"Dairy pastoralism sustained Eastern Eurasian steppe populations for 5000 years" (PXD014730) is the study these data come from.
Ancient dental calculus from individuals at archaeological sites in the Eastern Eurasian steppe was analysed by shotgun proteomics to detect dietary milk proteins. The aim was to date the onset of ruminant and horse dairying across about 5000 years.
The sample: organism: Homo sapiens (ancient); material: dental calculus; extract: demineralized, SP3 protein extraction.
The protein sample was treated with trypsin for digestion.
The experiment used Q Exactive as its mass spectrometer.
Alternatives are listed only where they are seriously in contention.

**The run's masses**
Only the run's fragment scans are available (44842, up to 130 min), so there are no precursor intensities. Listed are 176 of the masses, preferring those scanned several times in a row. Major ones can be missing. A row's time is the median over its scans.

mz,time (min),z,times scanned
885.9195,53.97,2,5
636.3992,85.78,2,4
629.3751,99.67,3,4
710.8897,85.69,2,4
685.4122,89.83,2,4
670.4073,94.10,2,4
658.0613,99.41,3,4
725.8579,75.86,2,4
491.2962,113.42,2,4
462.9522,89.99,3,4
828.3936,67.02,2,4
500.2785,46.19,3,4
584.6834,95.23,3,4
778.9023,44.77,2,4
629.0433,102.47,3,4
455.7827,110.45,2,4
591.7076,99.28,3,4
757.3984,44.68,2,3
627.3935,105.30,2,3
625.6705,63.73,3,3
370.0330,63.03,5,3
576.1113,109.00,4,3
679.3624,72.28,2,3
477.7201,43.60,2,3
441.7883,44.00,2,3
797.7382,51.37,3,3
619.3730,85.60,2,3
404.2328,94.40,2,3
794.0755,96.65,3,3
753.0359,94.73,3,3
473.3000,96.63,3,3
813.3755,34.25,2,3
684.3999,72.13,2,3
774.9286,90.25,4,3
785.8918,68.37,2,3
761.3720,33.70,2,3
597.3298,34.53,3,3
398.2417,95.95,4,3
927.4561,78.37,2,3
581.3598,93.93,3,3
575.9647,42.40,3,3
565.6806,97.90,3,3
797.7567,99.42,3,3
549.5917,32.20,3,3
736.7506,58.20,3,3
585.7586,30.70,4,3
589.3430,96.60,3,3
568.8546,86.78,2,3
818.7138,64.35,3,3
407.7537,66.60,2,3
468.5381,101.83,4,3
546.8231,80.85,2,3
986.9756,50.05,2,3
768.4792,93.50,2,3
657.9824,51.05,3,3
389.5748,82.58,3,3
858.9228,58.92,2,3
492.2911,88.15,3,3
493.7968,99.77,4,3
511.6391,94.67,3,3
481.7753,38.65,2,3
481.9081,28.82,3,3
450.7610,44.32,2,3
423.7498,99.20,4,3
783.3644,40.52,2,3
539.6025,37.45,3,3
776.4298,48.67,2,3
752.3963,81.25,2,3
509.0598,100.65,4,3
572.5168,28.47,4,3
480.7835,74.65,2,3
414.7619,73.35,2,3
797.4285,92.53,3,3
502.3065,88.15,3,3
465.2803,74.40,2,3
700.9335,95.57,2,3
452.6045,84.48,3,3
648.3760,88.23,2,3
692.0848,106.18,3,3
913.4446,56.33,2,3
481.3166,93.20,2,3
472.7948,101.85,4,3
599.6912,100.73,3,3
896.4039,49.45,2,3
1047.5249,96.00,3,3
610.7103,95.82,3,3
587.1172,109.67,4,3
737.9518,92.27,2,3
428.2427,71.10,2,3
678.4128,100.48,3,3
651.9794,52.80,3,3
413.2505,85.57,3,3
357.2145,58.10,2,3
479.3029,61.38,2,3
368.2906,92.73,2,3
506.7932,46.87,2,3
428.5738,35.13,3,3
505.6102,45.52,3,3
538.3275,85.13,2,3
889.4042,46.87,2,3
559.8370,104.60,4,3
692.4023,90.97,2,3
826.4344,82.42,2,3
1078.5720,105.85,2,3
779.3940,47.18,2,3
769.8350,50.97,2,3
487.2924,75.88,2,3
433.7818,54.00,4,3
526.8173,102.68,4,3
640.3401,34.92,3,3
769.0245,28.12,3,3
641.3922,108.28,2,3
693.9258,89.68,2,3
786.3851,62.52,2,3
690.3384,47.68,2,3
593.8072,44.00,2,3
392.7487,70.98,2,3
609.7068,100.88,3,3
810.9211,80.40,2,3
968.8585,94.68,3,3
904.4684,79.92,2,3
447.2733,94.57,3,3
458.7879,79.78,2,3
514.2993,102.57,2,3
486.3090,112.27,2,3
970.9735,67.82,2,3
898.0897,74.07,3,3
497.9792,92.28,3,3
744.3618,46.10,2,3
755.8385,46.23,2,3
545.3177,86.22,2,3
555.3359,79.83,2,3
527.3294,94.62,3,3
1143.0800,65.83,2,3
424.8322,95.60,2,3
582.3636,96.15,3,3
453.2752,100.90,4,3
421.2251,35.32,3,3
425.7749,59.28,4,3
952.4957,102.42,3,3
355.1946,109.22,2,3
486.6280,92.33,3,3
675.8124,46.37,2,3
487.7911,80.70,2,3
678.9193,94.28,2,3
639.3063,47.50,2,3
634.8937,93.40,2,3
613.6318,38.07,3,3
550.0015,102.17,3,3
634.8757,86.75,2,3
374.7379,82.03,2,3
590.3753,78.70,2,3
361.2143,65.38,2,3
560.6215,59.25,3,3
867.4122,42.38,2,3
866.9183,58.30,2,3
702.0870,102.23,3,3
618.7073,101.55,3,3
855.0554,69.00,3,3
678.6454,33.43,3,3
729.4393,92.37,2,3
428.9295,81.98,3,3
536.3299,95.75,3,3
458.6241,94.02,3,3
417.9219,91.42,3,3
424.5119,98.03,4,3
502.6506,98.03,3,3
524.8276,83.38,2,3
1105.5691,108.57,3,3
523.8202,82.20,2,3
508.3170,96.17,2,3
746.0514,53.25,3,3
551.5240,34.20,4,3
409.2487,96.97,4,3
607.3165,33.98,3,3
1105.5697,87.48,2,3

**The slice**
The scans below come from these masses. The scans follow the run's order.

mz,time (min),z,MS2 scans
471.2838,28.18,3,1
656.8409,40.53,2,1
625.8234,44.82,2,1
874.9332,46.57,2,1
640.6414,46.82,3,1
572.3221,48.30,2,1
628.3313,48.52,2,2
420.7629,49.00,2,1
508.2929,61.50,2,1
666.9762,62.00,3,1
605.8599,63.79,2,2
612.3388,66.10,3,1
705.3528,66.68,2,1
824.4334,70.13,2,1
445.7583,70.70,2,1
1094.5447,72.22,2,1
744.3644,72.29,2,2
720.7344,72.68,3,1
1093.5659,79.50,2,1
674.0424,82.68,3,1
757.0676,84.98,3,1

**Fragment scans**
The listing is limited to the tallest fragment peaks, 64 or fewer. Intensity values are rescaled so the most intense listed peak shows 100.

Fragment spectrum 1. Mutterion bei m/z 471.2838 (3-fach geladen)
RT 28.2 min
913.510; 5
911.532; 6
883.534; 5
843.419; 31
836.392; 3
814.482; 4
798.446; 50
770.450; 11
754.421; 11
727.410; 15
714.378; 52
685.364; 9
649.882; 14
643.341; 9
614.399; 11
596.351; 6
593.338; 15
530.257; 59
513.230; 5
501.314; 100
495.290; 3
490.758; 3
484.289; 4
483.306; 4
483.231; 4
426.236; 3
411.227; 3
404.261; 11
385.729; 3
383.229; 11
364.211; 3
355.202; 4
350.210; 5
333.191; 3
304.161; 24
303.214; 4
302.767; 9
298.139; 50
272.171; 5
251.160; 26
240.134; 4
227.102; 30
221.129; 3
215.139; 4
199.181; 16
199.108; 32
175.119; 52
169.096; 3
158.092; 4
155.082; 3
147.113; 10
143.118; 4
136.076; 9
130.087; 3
Peaks accounted for: 158.092 (y1-17), 175.119 (y1), 199.108 (PT internal), 199.181 (a2), 251.160 (y4^2+), 303.214 (y2), 355.202 (b6-18^2+), 364.211 (b6^2+), 383.229 (TAIP internal), 404.261 (y3), 483.306 (y4-18), 484.289 (y4-17), 495.290 (b4-17), 501.314 (y4), 593.338 (y10^2+), 614.399 (y5), 649.882 (y11^2+), 727.410 (b6), 770.450 (a7), 798.446 (b7), 883.534 (a8), 911.532 (b8)
Hits: {"LIERNTAIPTKR": "99%"}

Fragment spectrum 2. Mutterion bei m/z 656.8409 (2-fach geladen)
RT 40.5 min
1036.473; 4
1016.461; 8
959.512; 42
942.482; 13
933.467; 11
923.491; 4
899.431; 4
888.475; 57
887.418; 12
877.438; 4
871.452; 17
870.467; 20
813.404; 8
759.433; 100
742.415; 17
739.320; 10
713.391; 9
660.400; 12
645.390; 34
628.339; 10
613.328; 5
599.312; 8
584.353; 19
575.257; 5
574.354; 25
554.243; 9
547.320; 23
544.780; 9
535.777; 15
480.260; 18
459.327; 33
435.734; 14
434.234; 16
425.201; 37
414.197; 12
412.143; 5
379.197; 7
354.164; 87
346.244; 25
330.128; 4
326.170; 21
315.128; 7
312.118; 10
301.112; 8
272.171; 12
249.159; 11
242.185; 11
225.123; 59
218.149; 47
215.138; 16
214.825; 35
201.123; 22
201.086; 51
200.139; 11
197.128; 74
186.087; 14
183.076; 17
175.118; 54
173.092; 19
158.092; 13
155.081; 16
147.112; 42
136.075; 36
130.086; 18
Peaks accounted for: 130.086 (y1-17), 147.112 (y1), 158.092 (NA-28 internal), 173.092 (EA-28 internal), 183.076 (EA-18 internal), 186.087 (NA internal), 197.128 (a2), 200.139 (y2-18), 201.086 (EA internal), 201.123 (y2-17), 218.149 (y2), 225.123 (b2), 242.185 (LK internal), 301.112 (NAD internal), 312.118 (EAE-18 internal), 315.128 (AEN internal), 326.170 (a3), 330.128 (EAE internal), 346.244 (y3), 354.164 (b3), 414.197 (NADL internal), 425.201 (b4), 435.734 (y8-18^2+), 459.327 (y4), 480.260 (y9^2+), 535.777 (y10-18^2+), 544.780 (y10^2+), 554.243 (b5), 574.354 (y5), 645.390 (y6), 739.320 (b7), 759.433 (y7), 870.467 (y8-18), 871.452 (y8-17), 888.475 (y8), 942.482 (y9-17), 959.512 (y9)
Hits: {"(pyro)-QLEAENADLKAK": "99%"}

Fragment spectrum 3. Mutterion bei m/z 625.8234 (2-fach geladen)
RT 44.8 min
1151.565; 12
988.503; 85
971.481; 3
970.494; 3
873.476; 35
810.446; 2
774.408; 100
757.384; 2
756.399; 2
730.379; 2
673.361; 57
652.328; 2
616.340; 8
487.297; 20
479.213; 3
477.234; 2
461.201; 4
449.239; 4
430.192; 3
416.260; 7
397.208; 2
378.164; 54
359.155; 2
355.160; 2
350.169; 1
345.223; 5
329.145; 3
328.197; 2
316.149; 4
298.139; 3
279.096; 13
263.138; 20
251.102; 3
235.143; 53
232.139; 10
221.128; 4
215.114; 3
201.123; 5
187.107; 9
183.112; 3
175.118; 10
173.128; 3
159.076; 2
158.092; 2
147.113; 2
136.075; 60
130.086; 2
Peaks accounted for: no ion series assigned
Hits: no confident match

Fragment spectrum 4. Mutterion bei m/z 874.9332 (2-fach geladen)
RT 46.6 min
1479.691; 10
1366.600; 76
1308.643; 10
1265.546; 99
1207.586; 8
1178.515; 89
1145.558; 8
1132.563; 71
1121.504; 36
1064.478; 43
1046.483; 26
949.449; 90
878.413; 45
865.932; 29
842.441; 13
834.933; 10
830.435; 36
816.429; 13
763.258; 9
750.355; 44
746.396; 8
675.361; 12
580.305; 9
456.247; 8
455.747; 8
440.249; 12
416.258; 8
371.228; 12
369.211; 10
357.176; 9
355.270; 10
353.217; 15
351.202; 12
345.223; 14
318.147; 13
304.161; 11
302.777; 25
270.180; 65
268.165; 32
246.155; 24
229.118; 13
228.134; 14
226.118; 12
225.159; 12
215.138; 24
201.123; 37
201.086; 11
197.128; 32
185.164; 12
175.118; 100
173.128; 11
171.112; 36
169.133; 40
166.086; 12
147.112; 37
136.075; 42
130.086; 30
Peaks accounted for: 171.112 (b2), 175.118 (y1), 197.128 (LT-18 internal), 215.138 (LT internal), 270.180 (b3), 345.223 (y3), 371.228 (GVLT internal), 416.258 (y4), 750.355 (y7), 865.932 (precursor-18^2+), 878.413 (y8), 949.449 (y9), 1064.478 (y10), 1121.504 (y11), 1178.515 (y12), 1265.546 (y13), 1366.600 (y14), 1479.691 (y15)
Hits: {"IGVLTSGGDAQGM(diox)NAAVR": "85%"}

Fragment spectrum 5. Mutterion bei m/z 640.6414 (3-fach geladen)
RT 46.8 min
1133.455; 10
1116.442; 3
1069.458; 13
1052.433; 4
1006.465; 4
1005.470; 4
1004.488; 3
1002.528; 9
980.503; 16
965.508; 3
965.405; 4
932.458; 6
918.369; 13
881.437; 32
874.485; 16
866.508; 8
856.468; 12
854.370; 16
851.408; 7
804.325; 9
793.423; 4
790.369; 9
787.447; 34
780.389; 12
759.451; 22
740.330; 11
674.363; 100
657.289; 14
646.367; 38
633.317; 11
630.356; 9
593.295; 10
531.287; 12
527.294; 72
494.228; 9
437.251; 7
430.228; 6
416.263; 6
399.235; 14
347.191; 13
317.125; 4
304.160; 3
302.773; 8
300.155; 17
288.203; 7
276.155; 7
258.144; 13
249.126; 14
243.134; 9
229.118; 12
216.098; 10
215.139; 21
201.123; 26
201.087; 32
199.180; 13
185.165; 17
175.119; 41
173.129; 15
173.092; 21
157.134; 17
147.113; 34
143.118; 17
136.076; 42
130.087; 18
Peaks accounted for: 130.087 (y1-17), 136.076 (immonium Y), 147.113 (y1), 173.092 (AE-28 internal), 173.129 (LS-28 internal), 201.087 (AE internal), 201.123 (LS internal), 215.139 (IE-28 internal), 216.098 (SQ internal), 243.134 (IE internal), 258.144 (y2-18), 276.155 (y2), 347.191 (y3), 399.235 (b3), 430.228 (y4-64), 494.228 (y4), 527.294 (b4), 593.295 (y5-64), 646.367 (a5), 657.289 (y5), 674.363 (b5), 740.330 (y6-64), 759.451 (a6), 787.447 (b6), 804.325 (y6), 854.370 (y7-64), 856.468 (b7-18), 874.485 (b7), 918.369 (y7), 1002.528 (b8), 1069.458 (y9-64), 1116.442 (y9-17), 1133.455 (y9)
Hits: {"RIEQFLSQNM(ox)YM(ox)AEK": "99%"}

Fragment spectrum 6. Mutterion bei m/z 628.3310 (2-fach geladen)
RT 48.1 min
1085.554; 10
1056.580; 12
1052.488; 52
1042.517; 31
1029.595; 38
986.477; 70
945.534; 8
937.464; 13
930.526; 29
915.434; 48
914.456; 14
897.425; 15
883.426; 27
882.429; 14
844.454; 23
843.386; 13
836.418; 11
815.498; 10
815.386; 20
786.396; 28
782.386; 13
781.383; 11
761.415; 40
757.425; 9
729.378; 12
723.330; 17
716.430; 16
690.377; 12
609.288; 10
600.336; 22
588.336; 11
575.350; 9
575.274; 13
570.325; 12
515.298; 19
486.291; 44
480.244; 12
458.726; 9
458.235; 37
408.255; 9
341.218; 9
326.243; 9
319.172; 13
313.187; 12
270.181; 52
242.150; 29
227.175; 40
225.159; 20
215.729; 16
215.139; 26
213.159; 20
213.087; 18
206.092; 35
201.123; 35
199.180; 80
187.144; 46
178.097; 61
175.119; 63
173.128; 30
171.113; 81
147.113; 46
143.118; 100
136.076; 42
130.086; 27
Peaks accounted for: 130.086 (y1-17), 143.118 (a2), 147.113 (y1), 171.113 (b2), 270.181 (b3), 341.218 (b4), 486.291 (y4), 600.336 (y5), 729.378 (y6), 786.396 (y7), 897.425 (y8-18), 915.434 (y8), 986.477 (y9), 1085.554 (y10)
Hits: {"GLVAEGENPLEK": "99%"}

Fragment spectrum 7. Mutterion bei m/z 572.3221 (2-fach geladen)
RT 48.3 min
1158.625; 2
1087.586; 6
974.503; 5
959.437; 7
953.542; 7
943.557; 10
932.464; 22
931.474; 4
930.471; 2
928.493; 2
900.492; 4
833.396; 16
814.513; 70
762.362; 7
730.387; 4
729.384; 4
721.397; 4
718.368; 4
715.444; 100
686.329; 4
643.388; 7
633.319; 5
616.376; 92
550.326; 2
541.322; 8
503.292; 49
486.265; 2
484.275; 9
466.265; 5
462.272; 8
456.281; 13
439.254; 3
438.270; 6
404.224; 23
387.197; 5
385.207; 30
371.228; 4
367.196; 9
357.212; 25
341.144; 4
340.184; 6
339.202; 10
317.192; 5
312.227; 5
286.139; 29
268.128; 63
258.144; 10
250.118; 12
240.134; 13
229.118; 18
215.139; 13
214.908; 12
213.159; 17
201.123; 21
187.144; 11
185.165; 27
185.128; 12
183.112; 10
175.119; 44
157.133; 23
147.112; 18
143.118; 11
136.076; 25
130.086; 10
Peaks accounted for: no ion series assigned
Hits: unknown

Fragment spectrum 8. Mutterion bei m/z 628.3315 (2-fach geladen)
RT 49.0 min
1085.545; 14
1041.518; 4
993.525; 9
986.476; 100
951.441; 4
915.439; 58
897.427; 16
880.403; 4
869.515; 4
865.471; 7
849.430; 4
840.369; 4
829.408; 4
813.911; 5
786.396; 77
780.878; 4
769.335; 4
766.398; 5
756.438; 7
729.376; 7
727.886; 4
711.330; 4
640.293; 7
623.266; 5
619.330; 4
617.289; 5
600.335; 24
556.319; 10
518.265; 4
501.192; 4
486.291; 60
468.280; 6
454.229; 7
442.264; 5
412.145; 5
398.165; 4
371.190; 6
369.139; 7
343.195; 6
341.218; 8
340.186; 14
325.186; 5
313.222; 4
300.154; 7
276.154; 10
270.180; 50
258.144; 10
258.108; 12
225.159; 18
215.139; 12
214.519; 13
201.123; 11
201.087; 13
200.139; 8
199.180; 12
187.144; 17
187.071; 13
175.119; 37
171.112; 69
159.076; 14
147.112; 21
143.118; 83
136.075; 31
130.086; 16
The same precursor as scan 6. The peaks in common include that scan's y1, y4, y5, y6, y7, y8, y9 and y10.
Peaks accounted for: 130.086 (y1-17), 143.118 (a2), 147.112 (y1), 159.076 (EG-28 internal), 171.112 (b2), 187.071 (EG internal), 201.087 (AE internal), 258.108 (AEG internal), 258.144 (y2-18), 270.180 (b3), 276.154 (y2), 300.154 (VAE internal), 313.222 (a4), 325.186 (NPL internal), 340.186 (PLE internal), 341.218 (b4), 398.165 (GENP internal), 454.229 (ENPL internal), 468.280 (y4-18), 486.291 (y4), 600.335 (y5), 619.330 (precursor-18^2+), 729.376 (y6), 786.396 (y7), 897.427 (y8-18), 915.439 (y8), 986.476 (y9), 1085.545 (y10)
Hits: {"GLVAEGENPLEK": "99%"}

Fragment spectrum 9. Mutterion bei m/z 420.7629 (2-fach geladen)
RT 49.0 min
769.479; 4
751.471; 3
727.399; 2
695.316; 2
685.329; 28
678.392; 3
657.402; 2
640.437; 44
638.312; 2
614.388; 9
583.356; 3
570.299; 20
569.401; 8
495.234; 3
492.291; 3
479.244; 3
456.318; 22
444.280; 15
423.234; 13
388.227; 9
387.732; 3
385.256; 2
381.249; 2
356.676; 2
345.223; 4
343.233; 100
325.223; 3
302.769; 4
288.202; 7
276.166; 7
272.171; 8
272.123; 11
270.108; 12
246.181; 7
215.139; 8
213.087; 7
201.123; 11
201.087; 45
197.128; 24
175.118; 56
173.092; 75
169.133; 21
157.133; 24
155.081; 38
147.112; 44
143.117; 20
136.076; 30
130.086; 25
Peaks accounted for: 130.086 (y1-17), 147.112 (y1), 169.133 (PV-28 internal), 173.092 (a2), 197.128 (PV internal), 201.087 (b2), 246.181 (y2), 272.123 (b3), 325.223 (y3-18), 343.233 (y3), 456.318 (y4), 569.401 (y5), 640.437 (y6), 751.471 (y7-18), 769.479 (y7)
Hits: {"AEALLPVK": "99%"}

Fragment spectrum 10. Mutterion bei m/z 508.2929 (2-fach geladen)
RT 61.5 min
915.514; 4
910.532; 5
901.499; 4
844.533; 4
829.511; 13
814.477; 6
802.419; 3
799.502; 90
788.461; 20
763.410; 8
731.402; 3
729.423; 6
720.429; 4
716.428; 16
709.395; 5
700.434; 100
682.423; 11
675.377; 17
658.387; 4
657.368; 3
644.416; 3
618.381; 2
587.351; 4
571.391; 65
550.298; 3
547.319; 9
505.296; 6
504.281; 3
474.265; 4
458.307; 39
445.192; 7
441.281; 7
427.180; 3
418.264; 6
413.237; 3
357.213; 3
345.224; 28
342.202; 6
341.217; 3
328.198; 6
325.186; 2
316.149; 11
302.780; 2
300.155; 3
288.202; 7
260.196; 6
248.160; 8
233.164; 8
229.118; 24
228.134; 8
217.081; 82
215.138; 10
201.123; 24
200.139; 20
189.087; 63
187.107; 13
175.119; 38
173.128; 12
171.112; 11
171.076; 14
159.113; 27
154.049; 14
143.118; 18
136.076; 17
Peaks accounted for: 143.118 (LG-28 internal), 171.112 (LG internal), 175.119 (y1), 189.087 (a2), 201.123 (EV-28 internal), 217.081 (b2), 229.118 (EV internal), 288.202 (y2), 316.149 (b3), 328.198 (y3-17), 342.202 (VEI internal), 345.224 (y3), 413.237 (EILG internal), 427.180 (b4-18), 441.281 (y4-17), 445.192 (b4), 458.307 (y4), 571.391 (y5), 682.423 (y6-18), 700.434 (y6), 799.502 (y7), 910.532 (y8-18)
Hits: {"SEVEILGIR": "99%"}

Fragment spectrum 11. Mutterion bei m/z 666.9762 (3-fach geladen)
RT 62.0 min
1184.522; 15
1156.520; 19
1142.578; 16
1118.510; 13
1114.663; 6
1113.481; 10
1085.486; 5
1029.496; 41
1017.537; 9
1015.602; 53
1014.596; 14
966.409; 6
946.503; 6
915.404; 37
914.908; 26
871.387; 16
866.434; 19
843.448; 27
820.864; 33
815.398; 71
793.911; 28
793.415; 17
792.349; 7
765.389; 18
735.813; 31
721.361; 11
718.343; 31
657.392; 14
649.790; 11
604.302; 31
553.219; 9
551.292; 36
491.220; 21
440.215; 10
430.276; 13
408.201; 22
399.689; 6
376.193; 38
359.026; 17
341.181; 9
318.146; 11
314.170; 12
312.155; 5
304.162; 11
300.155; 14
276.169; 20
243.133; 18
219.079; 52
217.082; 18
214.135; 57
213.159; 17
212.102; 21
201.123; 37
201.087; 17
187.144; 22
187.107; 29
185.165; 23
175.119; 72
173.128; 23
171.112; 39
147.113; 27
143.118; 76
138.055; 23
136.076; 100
Peaks accounted for: 143.118 (a2), 171.112 (b2), 175.119 (y1), 341.181 (b4-18), 376.193 (y3), 399.689 (y7-17^2+), 408.201 (y7^2+), 440.215 (PNLD internal), 491.220 (y4), 604.302 (y5), 649.790 (y12^2+), 718.343 (y6), 735.813 (y14^2+), 792.349 (y15^2+), 815.398 (y7), 820.864 (y16^2+), 871.387 (y17^2+), 914.908 (y18^2+), 915.404 (y18^2+ M+1), 966.409 (b11), 1085.486 (a12), 1113.481 (b12), 1156.520 (a13), 1184.522 (b13)
Hits: {"GLSTGLGDEGGFAPNLDSNR, carrying a sodium ion in place of a proton (+21.982 Da) at an undetermined site": "90%"}

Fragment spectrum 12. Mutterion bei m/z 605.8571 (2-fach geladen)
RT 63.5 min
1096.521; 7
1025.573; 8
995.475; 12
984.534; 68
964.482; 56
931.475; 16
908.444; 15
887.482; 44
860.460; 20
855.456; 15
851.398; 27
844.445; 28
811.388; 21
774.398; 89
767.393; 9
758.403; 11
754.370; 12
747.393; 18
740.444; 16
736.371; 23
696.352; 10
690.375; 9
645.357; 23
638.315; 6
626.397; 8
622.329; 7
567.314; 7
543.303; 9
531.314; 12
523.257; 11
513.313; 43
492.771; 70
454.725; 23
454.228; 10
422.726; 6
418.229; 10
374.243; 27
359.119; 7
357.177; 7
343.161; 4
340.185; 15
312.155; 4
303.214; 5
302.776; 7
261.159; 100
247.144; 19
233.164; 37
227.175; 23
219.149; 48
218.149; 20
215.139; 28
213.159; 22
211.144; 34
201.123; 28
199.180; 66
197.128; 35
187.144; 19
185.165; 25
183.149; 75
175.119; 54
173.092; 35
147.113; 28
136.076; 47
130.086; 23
Peaks accounted for: 130.086 (y1-17), 147.113 (y1), 199.180 (a2), 201.123 (y2-17), 218.149 (y2), 227.175 (b2), 340.185 (PIE internal), 357.177 (IEN internal), 418.229 (y4), 454.228 (PIEN internal), 492.771 (y9^2+), 531.314 (y5), 567.314 (PIENL internal), 645.357 (y6), 696.352 (PIENLE internal), 774.398 (y7), 887.482 (y8), 984.534 (y9)
Hits: {"ILPIENLEAAK": "99%"}

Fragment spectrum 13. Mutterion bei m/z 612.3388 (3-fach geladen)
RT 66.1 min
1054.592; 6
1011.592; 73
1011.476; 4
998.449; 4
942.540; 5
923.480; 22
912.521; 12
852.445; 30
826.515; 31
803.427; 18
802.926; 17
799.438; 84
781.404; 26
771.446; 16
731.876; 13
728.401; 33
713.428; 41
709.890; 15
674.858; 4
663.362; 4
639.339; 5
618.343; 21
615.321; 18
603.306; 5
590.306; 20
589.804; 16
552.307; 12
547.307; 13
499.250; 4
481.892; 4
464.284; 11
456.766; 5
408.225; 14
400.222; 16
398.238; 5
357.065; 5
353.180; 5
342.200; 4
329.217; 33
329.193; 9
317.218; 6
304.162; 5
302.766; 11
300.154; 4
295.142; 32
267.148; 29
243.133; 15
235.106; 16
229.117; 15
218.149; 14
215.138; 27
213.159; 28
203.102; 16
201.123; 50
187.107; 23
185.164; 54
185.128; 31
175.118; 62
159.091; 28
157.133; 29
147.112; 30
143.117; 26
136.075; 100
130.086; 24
Peaks accounted for: 130.086 (y1-17), 136.075 (immonium Y), 147.112 (y1), 201.123 (y2-17), 218.149 (y2), 300.154 (EVA internal), 317.218 (y3), 400.222 (b8^2+), 456.766 (b9^2+), 547.307 (y5), 615.321 (b6), 618.343 (y6), 728.401 (b7), 771.446 (a8), 781.404 (y7), 799.438 (b8), 852.445 (y8), 912.521 (b9), 923.480 (y9), 1054.592 (b11)
Hits: {"NRVTGSLALAAYATEVAK": "99%"}

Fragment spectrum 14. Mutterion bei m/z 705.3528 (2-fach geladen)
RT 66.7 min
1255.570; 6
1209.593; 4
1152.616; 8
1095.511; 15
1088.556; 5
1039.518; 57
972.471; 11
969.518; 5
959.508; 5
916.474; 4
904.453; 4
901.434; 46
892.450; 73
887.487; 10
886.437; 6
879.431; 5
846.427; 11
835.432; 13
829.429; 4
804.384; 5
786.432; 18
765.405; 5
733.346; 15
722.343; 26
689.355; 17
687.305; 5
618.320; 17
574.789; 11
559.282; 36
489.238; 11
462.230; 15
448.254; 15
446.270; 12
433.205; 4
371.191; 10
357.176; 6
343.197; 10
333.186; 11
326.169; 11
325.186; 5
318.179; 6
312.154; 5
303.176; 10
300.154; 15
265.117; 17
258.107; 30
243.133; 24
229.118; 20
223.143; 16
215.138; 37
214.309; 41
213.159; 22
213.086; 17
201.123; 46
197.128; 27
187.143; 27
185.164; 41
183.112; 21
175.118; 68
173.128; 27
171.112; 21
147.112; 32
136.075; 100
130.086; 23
Peaks accounted for: 136.075 (immonium Y), 175.118 (y1), 258.107 (b3), 300.154 (GEL internal), 318.179 (LFG internal), 333.186 (y3), 343.197 (a4), 371.191 (b4), 462.230 (y4), 559.282 (y5), 722.343 (y6), 835.432 (y7), 892.450 (y8), 1039.518 (y9)
Hits: {"AGELFGIYPEGTR": "90%"}

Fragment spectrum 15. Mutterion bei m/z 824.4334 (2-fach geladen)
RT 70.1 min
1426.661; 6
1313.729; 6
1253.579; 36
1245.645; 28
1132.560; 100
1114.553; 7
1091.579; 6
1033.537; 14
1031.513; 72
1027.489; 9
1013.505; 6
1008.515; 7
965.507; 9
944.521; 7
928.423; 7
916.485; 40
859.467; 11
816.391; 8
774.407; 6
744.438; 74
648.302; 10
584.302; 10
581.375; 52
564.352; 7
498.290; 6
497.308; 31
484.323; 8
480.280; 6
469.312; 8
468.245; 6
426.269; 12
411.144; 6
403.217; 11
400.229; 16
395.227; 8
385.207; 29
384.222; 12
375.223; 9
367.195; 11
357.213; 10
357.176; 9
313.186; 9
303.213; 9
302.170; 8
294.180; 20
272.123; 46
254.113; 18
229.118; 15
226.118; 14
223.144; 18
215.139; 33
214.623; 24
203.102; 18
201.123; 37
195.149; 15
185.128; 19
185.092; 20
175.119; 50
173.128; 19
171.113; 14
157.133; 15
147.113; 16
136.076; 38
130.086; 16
Peaks accounted for: 136.076 (immonium Y), 173.128 (SL-28 internal), 175.119 (y1), 185.092 (b2-18), 201.123 (SL internal), 203.102 (b2), 215.139 (LT internal), 272.123 (b3-18), 294.180 (PPV internal), 302.170 (TSL internal), 375.223 (a4), 385.207 (b4-18), 403.217 (b4), 484.323 (y4), 498.290 (b5-18), 564.352 (y5-17), 581.375 (y5), 744.438 (y6), 859.467 (y7), 916.485 (y8), 1013.505 (y9-18), 1031.513 (y9), 1114.553 (y10-18), 1132.560 (y10), 1245.645 (y11)
Hits: {"TTSLLTDGDYPPVLR": "99%"}

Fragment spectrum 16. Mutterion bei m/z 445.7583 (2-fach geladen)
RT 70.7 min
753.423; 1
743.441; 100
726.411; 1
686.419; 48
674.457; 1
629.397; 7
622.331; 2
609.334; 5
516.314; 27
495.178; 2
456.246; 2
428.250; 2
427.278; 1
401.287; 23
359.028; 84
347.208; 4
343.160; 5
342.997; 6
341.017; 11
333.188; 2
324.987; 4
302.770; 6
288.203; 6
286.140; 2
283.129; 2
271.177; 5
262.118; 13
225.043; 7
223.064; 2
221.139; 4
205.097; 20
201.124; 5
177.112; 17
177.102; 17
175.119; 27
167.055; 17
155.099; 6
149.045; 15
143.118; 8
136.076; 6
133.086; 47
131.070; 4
Peaks accounted for: no ion series assigned
Hits: unidentified

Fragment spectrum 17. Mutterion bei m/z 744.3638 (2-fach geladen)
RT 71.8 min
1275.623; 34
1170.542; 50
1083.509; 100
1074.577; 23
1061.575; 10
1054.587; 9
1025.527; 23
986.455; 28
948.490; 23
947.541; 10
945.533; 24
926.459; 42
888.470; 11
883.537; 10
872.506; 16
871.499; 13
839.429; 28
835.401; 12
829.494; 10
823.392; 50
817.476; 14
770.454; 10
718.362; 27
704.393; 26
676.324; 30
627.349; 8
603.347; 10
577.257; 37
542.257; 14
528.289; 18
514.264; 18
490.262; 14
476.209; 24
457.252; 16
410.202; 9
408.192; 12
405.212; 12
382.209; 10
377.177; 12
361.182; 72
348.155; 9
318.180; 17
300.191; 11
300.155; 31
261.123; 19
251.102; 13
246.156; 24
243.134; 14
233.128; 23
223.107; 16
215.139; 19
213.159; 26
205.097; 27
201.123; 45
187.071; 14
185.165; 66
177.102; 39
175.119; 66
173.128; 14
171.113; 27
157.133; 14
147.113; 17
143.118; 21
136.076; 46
Peaks accounted for: 136.076 (immonium Y), 175.119 (y1), 177.102 (a2), 205.097 (b2), 318.180 (b3), 348.155 (SPY internal), 361.182 (y3), 405.212 (b4), 408.192 (PYF internal), 476.209 (y4), 542.257 (y9^2+), 577.257 (y5), 676.324 (y6), 823.392 (y7), 986.455 (y8), 1083.509 (y9), 1170.542 (y10)
Hits: {"GFISPYFVTDADR": "99%"}

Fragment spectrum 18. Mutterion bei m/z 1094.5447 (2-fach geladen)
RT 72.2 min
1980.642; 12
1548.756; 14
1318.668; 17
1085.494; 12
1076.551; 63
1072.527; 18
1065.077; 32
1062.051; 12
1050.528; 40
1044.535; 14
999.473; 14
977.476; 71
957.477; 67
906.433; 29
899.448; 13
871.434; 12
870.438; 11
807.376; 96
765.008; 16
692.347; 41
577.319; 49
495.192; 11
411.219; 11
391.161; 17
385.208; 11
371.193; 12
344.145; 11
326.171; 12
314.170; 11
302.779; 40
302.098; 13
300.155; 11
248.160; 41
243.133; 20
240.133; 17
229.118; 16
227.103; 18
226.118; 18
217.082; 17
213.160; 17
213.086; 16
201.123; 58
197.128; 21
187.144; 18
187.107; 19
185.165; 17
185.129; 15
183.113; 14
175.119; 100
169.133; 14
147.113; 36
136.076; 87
Peaks accounted for: 147.113 (y1), 248.160 (y2), 300.155 (ADI internal), 314.170 (ALE internal), 344.145 (N(deam)DL internal), 385.208 (b4), 577.319 (y5), 692.347 (y6), 807.376 (y7), 906.433 (y8), 977.476 (y9), 999.473 (b10), 1050.528 (y20-17^2+), 1076.551 (y10), 1318.668 (y12)
Hits: {"AALEQ(deam)GADIEIVAVN(deam)DLTDTK": "90%"}

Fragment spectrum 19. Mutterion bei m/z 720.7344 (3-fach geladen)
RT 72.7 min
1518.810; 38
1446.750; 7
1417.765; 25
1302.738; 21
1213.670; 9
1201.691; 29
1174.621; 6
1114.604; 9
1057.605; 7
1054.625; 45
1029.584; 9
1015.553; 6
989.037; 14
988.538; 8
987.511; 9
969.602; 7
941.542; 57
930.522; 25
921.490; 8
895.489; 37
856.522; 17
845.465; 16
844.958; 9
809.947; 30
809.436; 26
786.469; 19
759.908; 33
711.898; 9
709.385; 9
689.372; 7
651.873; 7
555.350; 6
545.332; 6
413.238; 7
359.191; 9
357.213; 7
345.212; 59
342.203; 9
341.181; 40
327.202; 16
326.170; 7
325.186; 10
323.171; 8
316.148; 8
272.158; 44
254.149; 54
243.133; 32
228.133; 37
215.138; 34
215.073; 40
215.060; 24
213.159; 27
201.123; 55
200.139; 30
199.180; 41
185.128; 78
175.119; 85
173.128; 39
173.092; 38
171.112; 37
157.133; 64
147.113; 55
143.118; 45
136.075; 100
Peaks accounted for: 143.118 (AV-28 internal), 147.113 (y1), 157.133 (a2), 171.112 (AV internal), 173.092 (TA internal), 173.128 (VT-28 internal), 185.128 (b2), 201.123 (VT internal), 215.138 (IT internal), 254.149 (b3-18), 272.158 (b3), 316.148 (VTD internal), 327.202 (y3-18), 345.212 (y3), 359.191 (ASVT internal), 555.350 (y5), 651.873 (y11^2+), 709.385 (y12^2+), 759.908 (y13^2+), 809.436 (y14^2+), 844.958 (y15^2+), 845.465 (y15^2+ M+1), 895.489 (y16^2+), 941.542 (y8), 988.538 (y18^2+), 989.037 (y18^2+ M+1), 1015.553 (y19-17^2+), 1054.625 (y9), 1201.691 (y10), 1302.738 (y11), 1417.765 (y12), 1518.810 (y13)
Hits: {"IASVTAVTDTFITERPIPTK": "99%"}

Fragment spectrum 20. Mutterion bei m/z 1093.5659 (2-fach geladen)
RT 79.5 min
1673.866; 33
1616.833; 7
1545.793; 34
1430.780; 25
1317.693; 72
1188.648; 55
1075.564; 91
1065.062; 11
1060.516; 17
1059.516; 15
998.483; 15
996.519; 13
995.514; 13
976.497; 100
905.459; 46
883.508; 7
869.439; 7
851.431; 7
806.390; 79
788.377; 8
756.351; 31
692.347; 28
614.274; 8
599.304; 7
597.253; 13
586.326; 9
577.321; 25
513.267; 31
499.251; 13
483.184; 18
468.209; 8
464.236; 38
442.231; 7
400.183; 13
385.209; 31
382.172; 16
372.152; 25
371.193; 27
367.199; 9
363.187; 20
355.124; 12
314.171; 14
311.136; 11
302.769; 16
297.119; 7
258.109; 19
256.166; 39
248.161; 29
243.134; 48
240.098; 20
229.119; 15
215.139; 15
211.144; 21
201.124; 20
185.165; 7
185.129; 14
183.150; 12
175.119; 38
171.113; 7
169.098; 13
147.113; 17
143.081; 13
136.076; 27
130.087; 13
Relative to scan 18, this peptide measures about 1.96 Da lighter. Shared peaks include that scan's b4, y1, y2, y5 and y6.
Peaks accounted for: 130.087 (y1-17), 143.081 (b2), 147.113 (y1), 171.113 (VA internal), 185.129 (AL internal), 201.124 (DI-28 internal), 215.139 (LT internal), 229.119 (DI internal), 240.098 (EQ-18 internal), 243.134 (LE internal), 248.161 (y2), 256.166 (b3), 258.109 (EQ internal), 314.171 (ALE internal), 363.187 (y3), 367.199 (b4-18), 371.193 (LEQ internal), 372.152 (QGAD internal), 385.209 (b4), 400.183 (AVND internal), 442.231 (ALEQ internal), 464.236 (y4), 513.267 (b5), 577.321 (y5), 692.347 (y6), 756.351 (b8), 788.377 (y7-18), 806.390 (y7), 851.431 (b9-18), 869.439 (b9), 905.459 (y8), 976.497 (y9), 998.483 (b10), 1075.564 (y10), 1188.648 (y11), 1317.693 (y12), 1430.780 (y13), 1545.793 (y14), 1616.833 (y15), 1673.866 (y16)
Hits: {"AALEQGADIEIVAVNDLTDTK": "99%"}

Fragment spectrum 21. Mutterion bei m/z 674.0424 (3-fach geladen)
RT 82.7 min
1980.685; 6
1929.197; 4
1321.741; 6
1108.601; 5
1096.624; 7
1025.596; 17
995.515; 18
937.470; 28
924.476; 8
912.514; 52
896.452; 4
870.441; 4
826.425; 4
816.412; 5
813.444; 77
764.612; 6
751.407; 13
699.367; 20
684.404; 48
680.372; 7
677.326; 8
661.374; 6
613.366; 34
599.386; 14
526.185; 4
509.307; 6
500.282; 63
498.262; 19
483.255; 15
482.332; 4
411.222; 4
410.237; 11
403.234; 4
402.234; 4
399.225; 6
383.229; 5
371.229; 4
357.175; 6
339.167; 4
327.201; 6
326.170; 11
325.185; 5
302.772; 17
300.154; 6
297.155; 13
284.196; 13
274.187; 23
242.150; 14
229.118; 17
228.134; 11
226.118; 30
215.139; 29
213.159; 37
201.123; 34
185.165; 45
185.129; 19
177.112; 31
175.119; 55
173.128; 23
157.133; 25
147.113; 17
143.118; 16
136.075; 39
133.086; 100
Peaks accounted for: 147.113 (y1), 173.128 (a2), 201.123 (b2), 284.196 (ALV internal), 339.167 (PPGS internal), 371.229 (VLSA internal), 498.262 (b10^2+), 813.444 (y9), 912.514 (y10), 924.476 (b9), 995.515 (b10), 1025.596 (y11), 1096.624 (y12), 1108.601 (b11)
Hits: {"LSDAVRPGQALVLSAPPGSGK": "75%"}

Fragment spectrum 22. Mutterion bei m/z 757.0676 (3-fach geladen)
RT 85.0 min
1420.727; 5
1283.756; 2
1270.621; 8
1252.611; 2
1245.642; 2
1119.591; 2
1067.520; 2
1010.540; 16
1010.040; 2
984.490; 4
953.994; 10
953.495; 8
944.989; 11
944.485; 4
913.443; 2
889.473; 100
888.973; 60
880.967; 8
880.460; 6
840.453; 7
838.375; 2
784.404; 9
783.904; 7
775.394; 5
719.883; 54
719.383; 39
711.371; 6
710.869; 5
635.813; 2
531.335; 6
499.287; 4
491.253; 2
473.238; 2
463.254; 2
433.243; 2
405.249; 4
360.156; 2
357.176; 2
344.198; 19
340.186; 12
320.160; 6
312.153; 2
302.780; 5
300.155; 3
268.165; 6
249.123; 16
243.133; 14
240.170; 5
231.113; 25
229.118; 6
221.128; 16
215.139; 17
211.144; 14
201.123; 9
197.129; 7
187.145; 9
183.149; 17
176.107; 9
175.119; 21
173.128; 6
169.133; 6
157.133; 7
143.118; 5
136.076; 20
Peaks accounted for: 136.076 (immonium Y), 173.128 (SL-28 internal), 175.119 (y1), 183.149 (PL-28 internal), 187.145 (TL-28 internal), 197.129 (TL-18 internal), 201.123 (SL internal), 211.144 (PL internal), 215.139 (TL internal), 221.128 (a2), 231.113 (b2-18), 243.133 (LE internal), 249.123 (b2), 340.186 (LEP internal), 344.198 (b3-18), 463.254 (a4), 473.238 (b4-18), 491.253 (b4), 531.335 (y4), 710.869 (y13-17^2+), 711.371 (y13-17^2+ M+1), 719.383 (y13^2+), 719.883 (y13^2+ M+1), 775.394 (y14-17^2+), 783.904 (y14^2+), 784.404 (y14^2+ M+1), 840.453 (y15^2+), 880.460 (y16-17^2+), 880.967 (y16-17^2+ M+1), 888.973 (y16^2+), 889.473 (y16^2+ M+1), 944.485 (y17-18^2+), 944.989 (y17-17^2+), 953.495 (y17^2+), 953.994 (y17^2+ M+1), 1010.040 (y18^2+), 1010.540 (y18^2+ M+1), 1119.591 (y10-17), 1420.727 (y13-17)
Hits: {"FTLEPLEPGFGYTLGNSLRR isolated at M+2": "90%"}

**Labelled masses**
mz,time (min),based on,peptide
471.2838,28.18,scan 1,LIERNTAIPTKR
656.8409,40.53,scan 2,(pyro)-QLEAENADLKAK
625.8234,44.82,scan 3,unassigned
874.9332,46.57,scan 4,IGVLTSGGDAQGM(diox)NAAVR
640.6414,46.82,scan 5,RIEQFLSQNM(ox)YM(ox)AEK
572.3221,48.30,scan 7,unassigned
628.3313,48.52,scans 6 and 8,GLVAEGENPLEK
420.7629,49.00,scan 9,AEALLPVK
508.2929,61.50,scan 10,SEVEILGIR
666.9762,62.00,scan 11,"GLSTGLGDEGGFAPNLDSNR, carrying a sodium ion in place of a proton (+21.982 Da) at an undetermined site"
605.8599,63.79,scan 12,ILPIENLEAAK
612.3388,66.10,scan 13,NRVTGSLALAAYATEVAK
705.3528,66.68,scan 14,AGELFGIYPEGTR
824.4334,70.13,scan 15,TTSLLTDGDYPPVLR
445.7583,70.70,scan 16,unassigned
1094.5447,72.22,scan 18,AALEQ(deam)GADIEIVAVN(deam)DLTDTK
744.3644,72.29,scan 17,GFISPYFVTDADR
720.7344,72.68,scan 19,IASVTAVTDTFITERPIPTK
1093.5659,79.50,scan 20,AALEQGADIEIVAVNDLTDTK
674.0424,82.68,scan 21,LSDAVRPGQALVLSAPPGSGK (uncertain)
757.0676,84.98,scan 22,FTLEPLEPGFGYTLGNSLRR isolated at M+2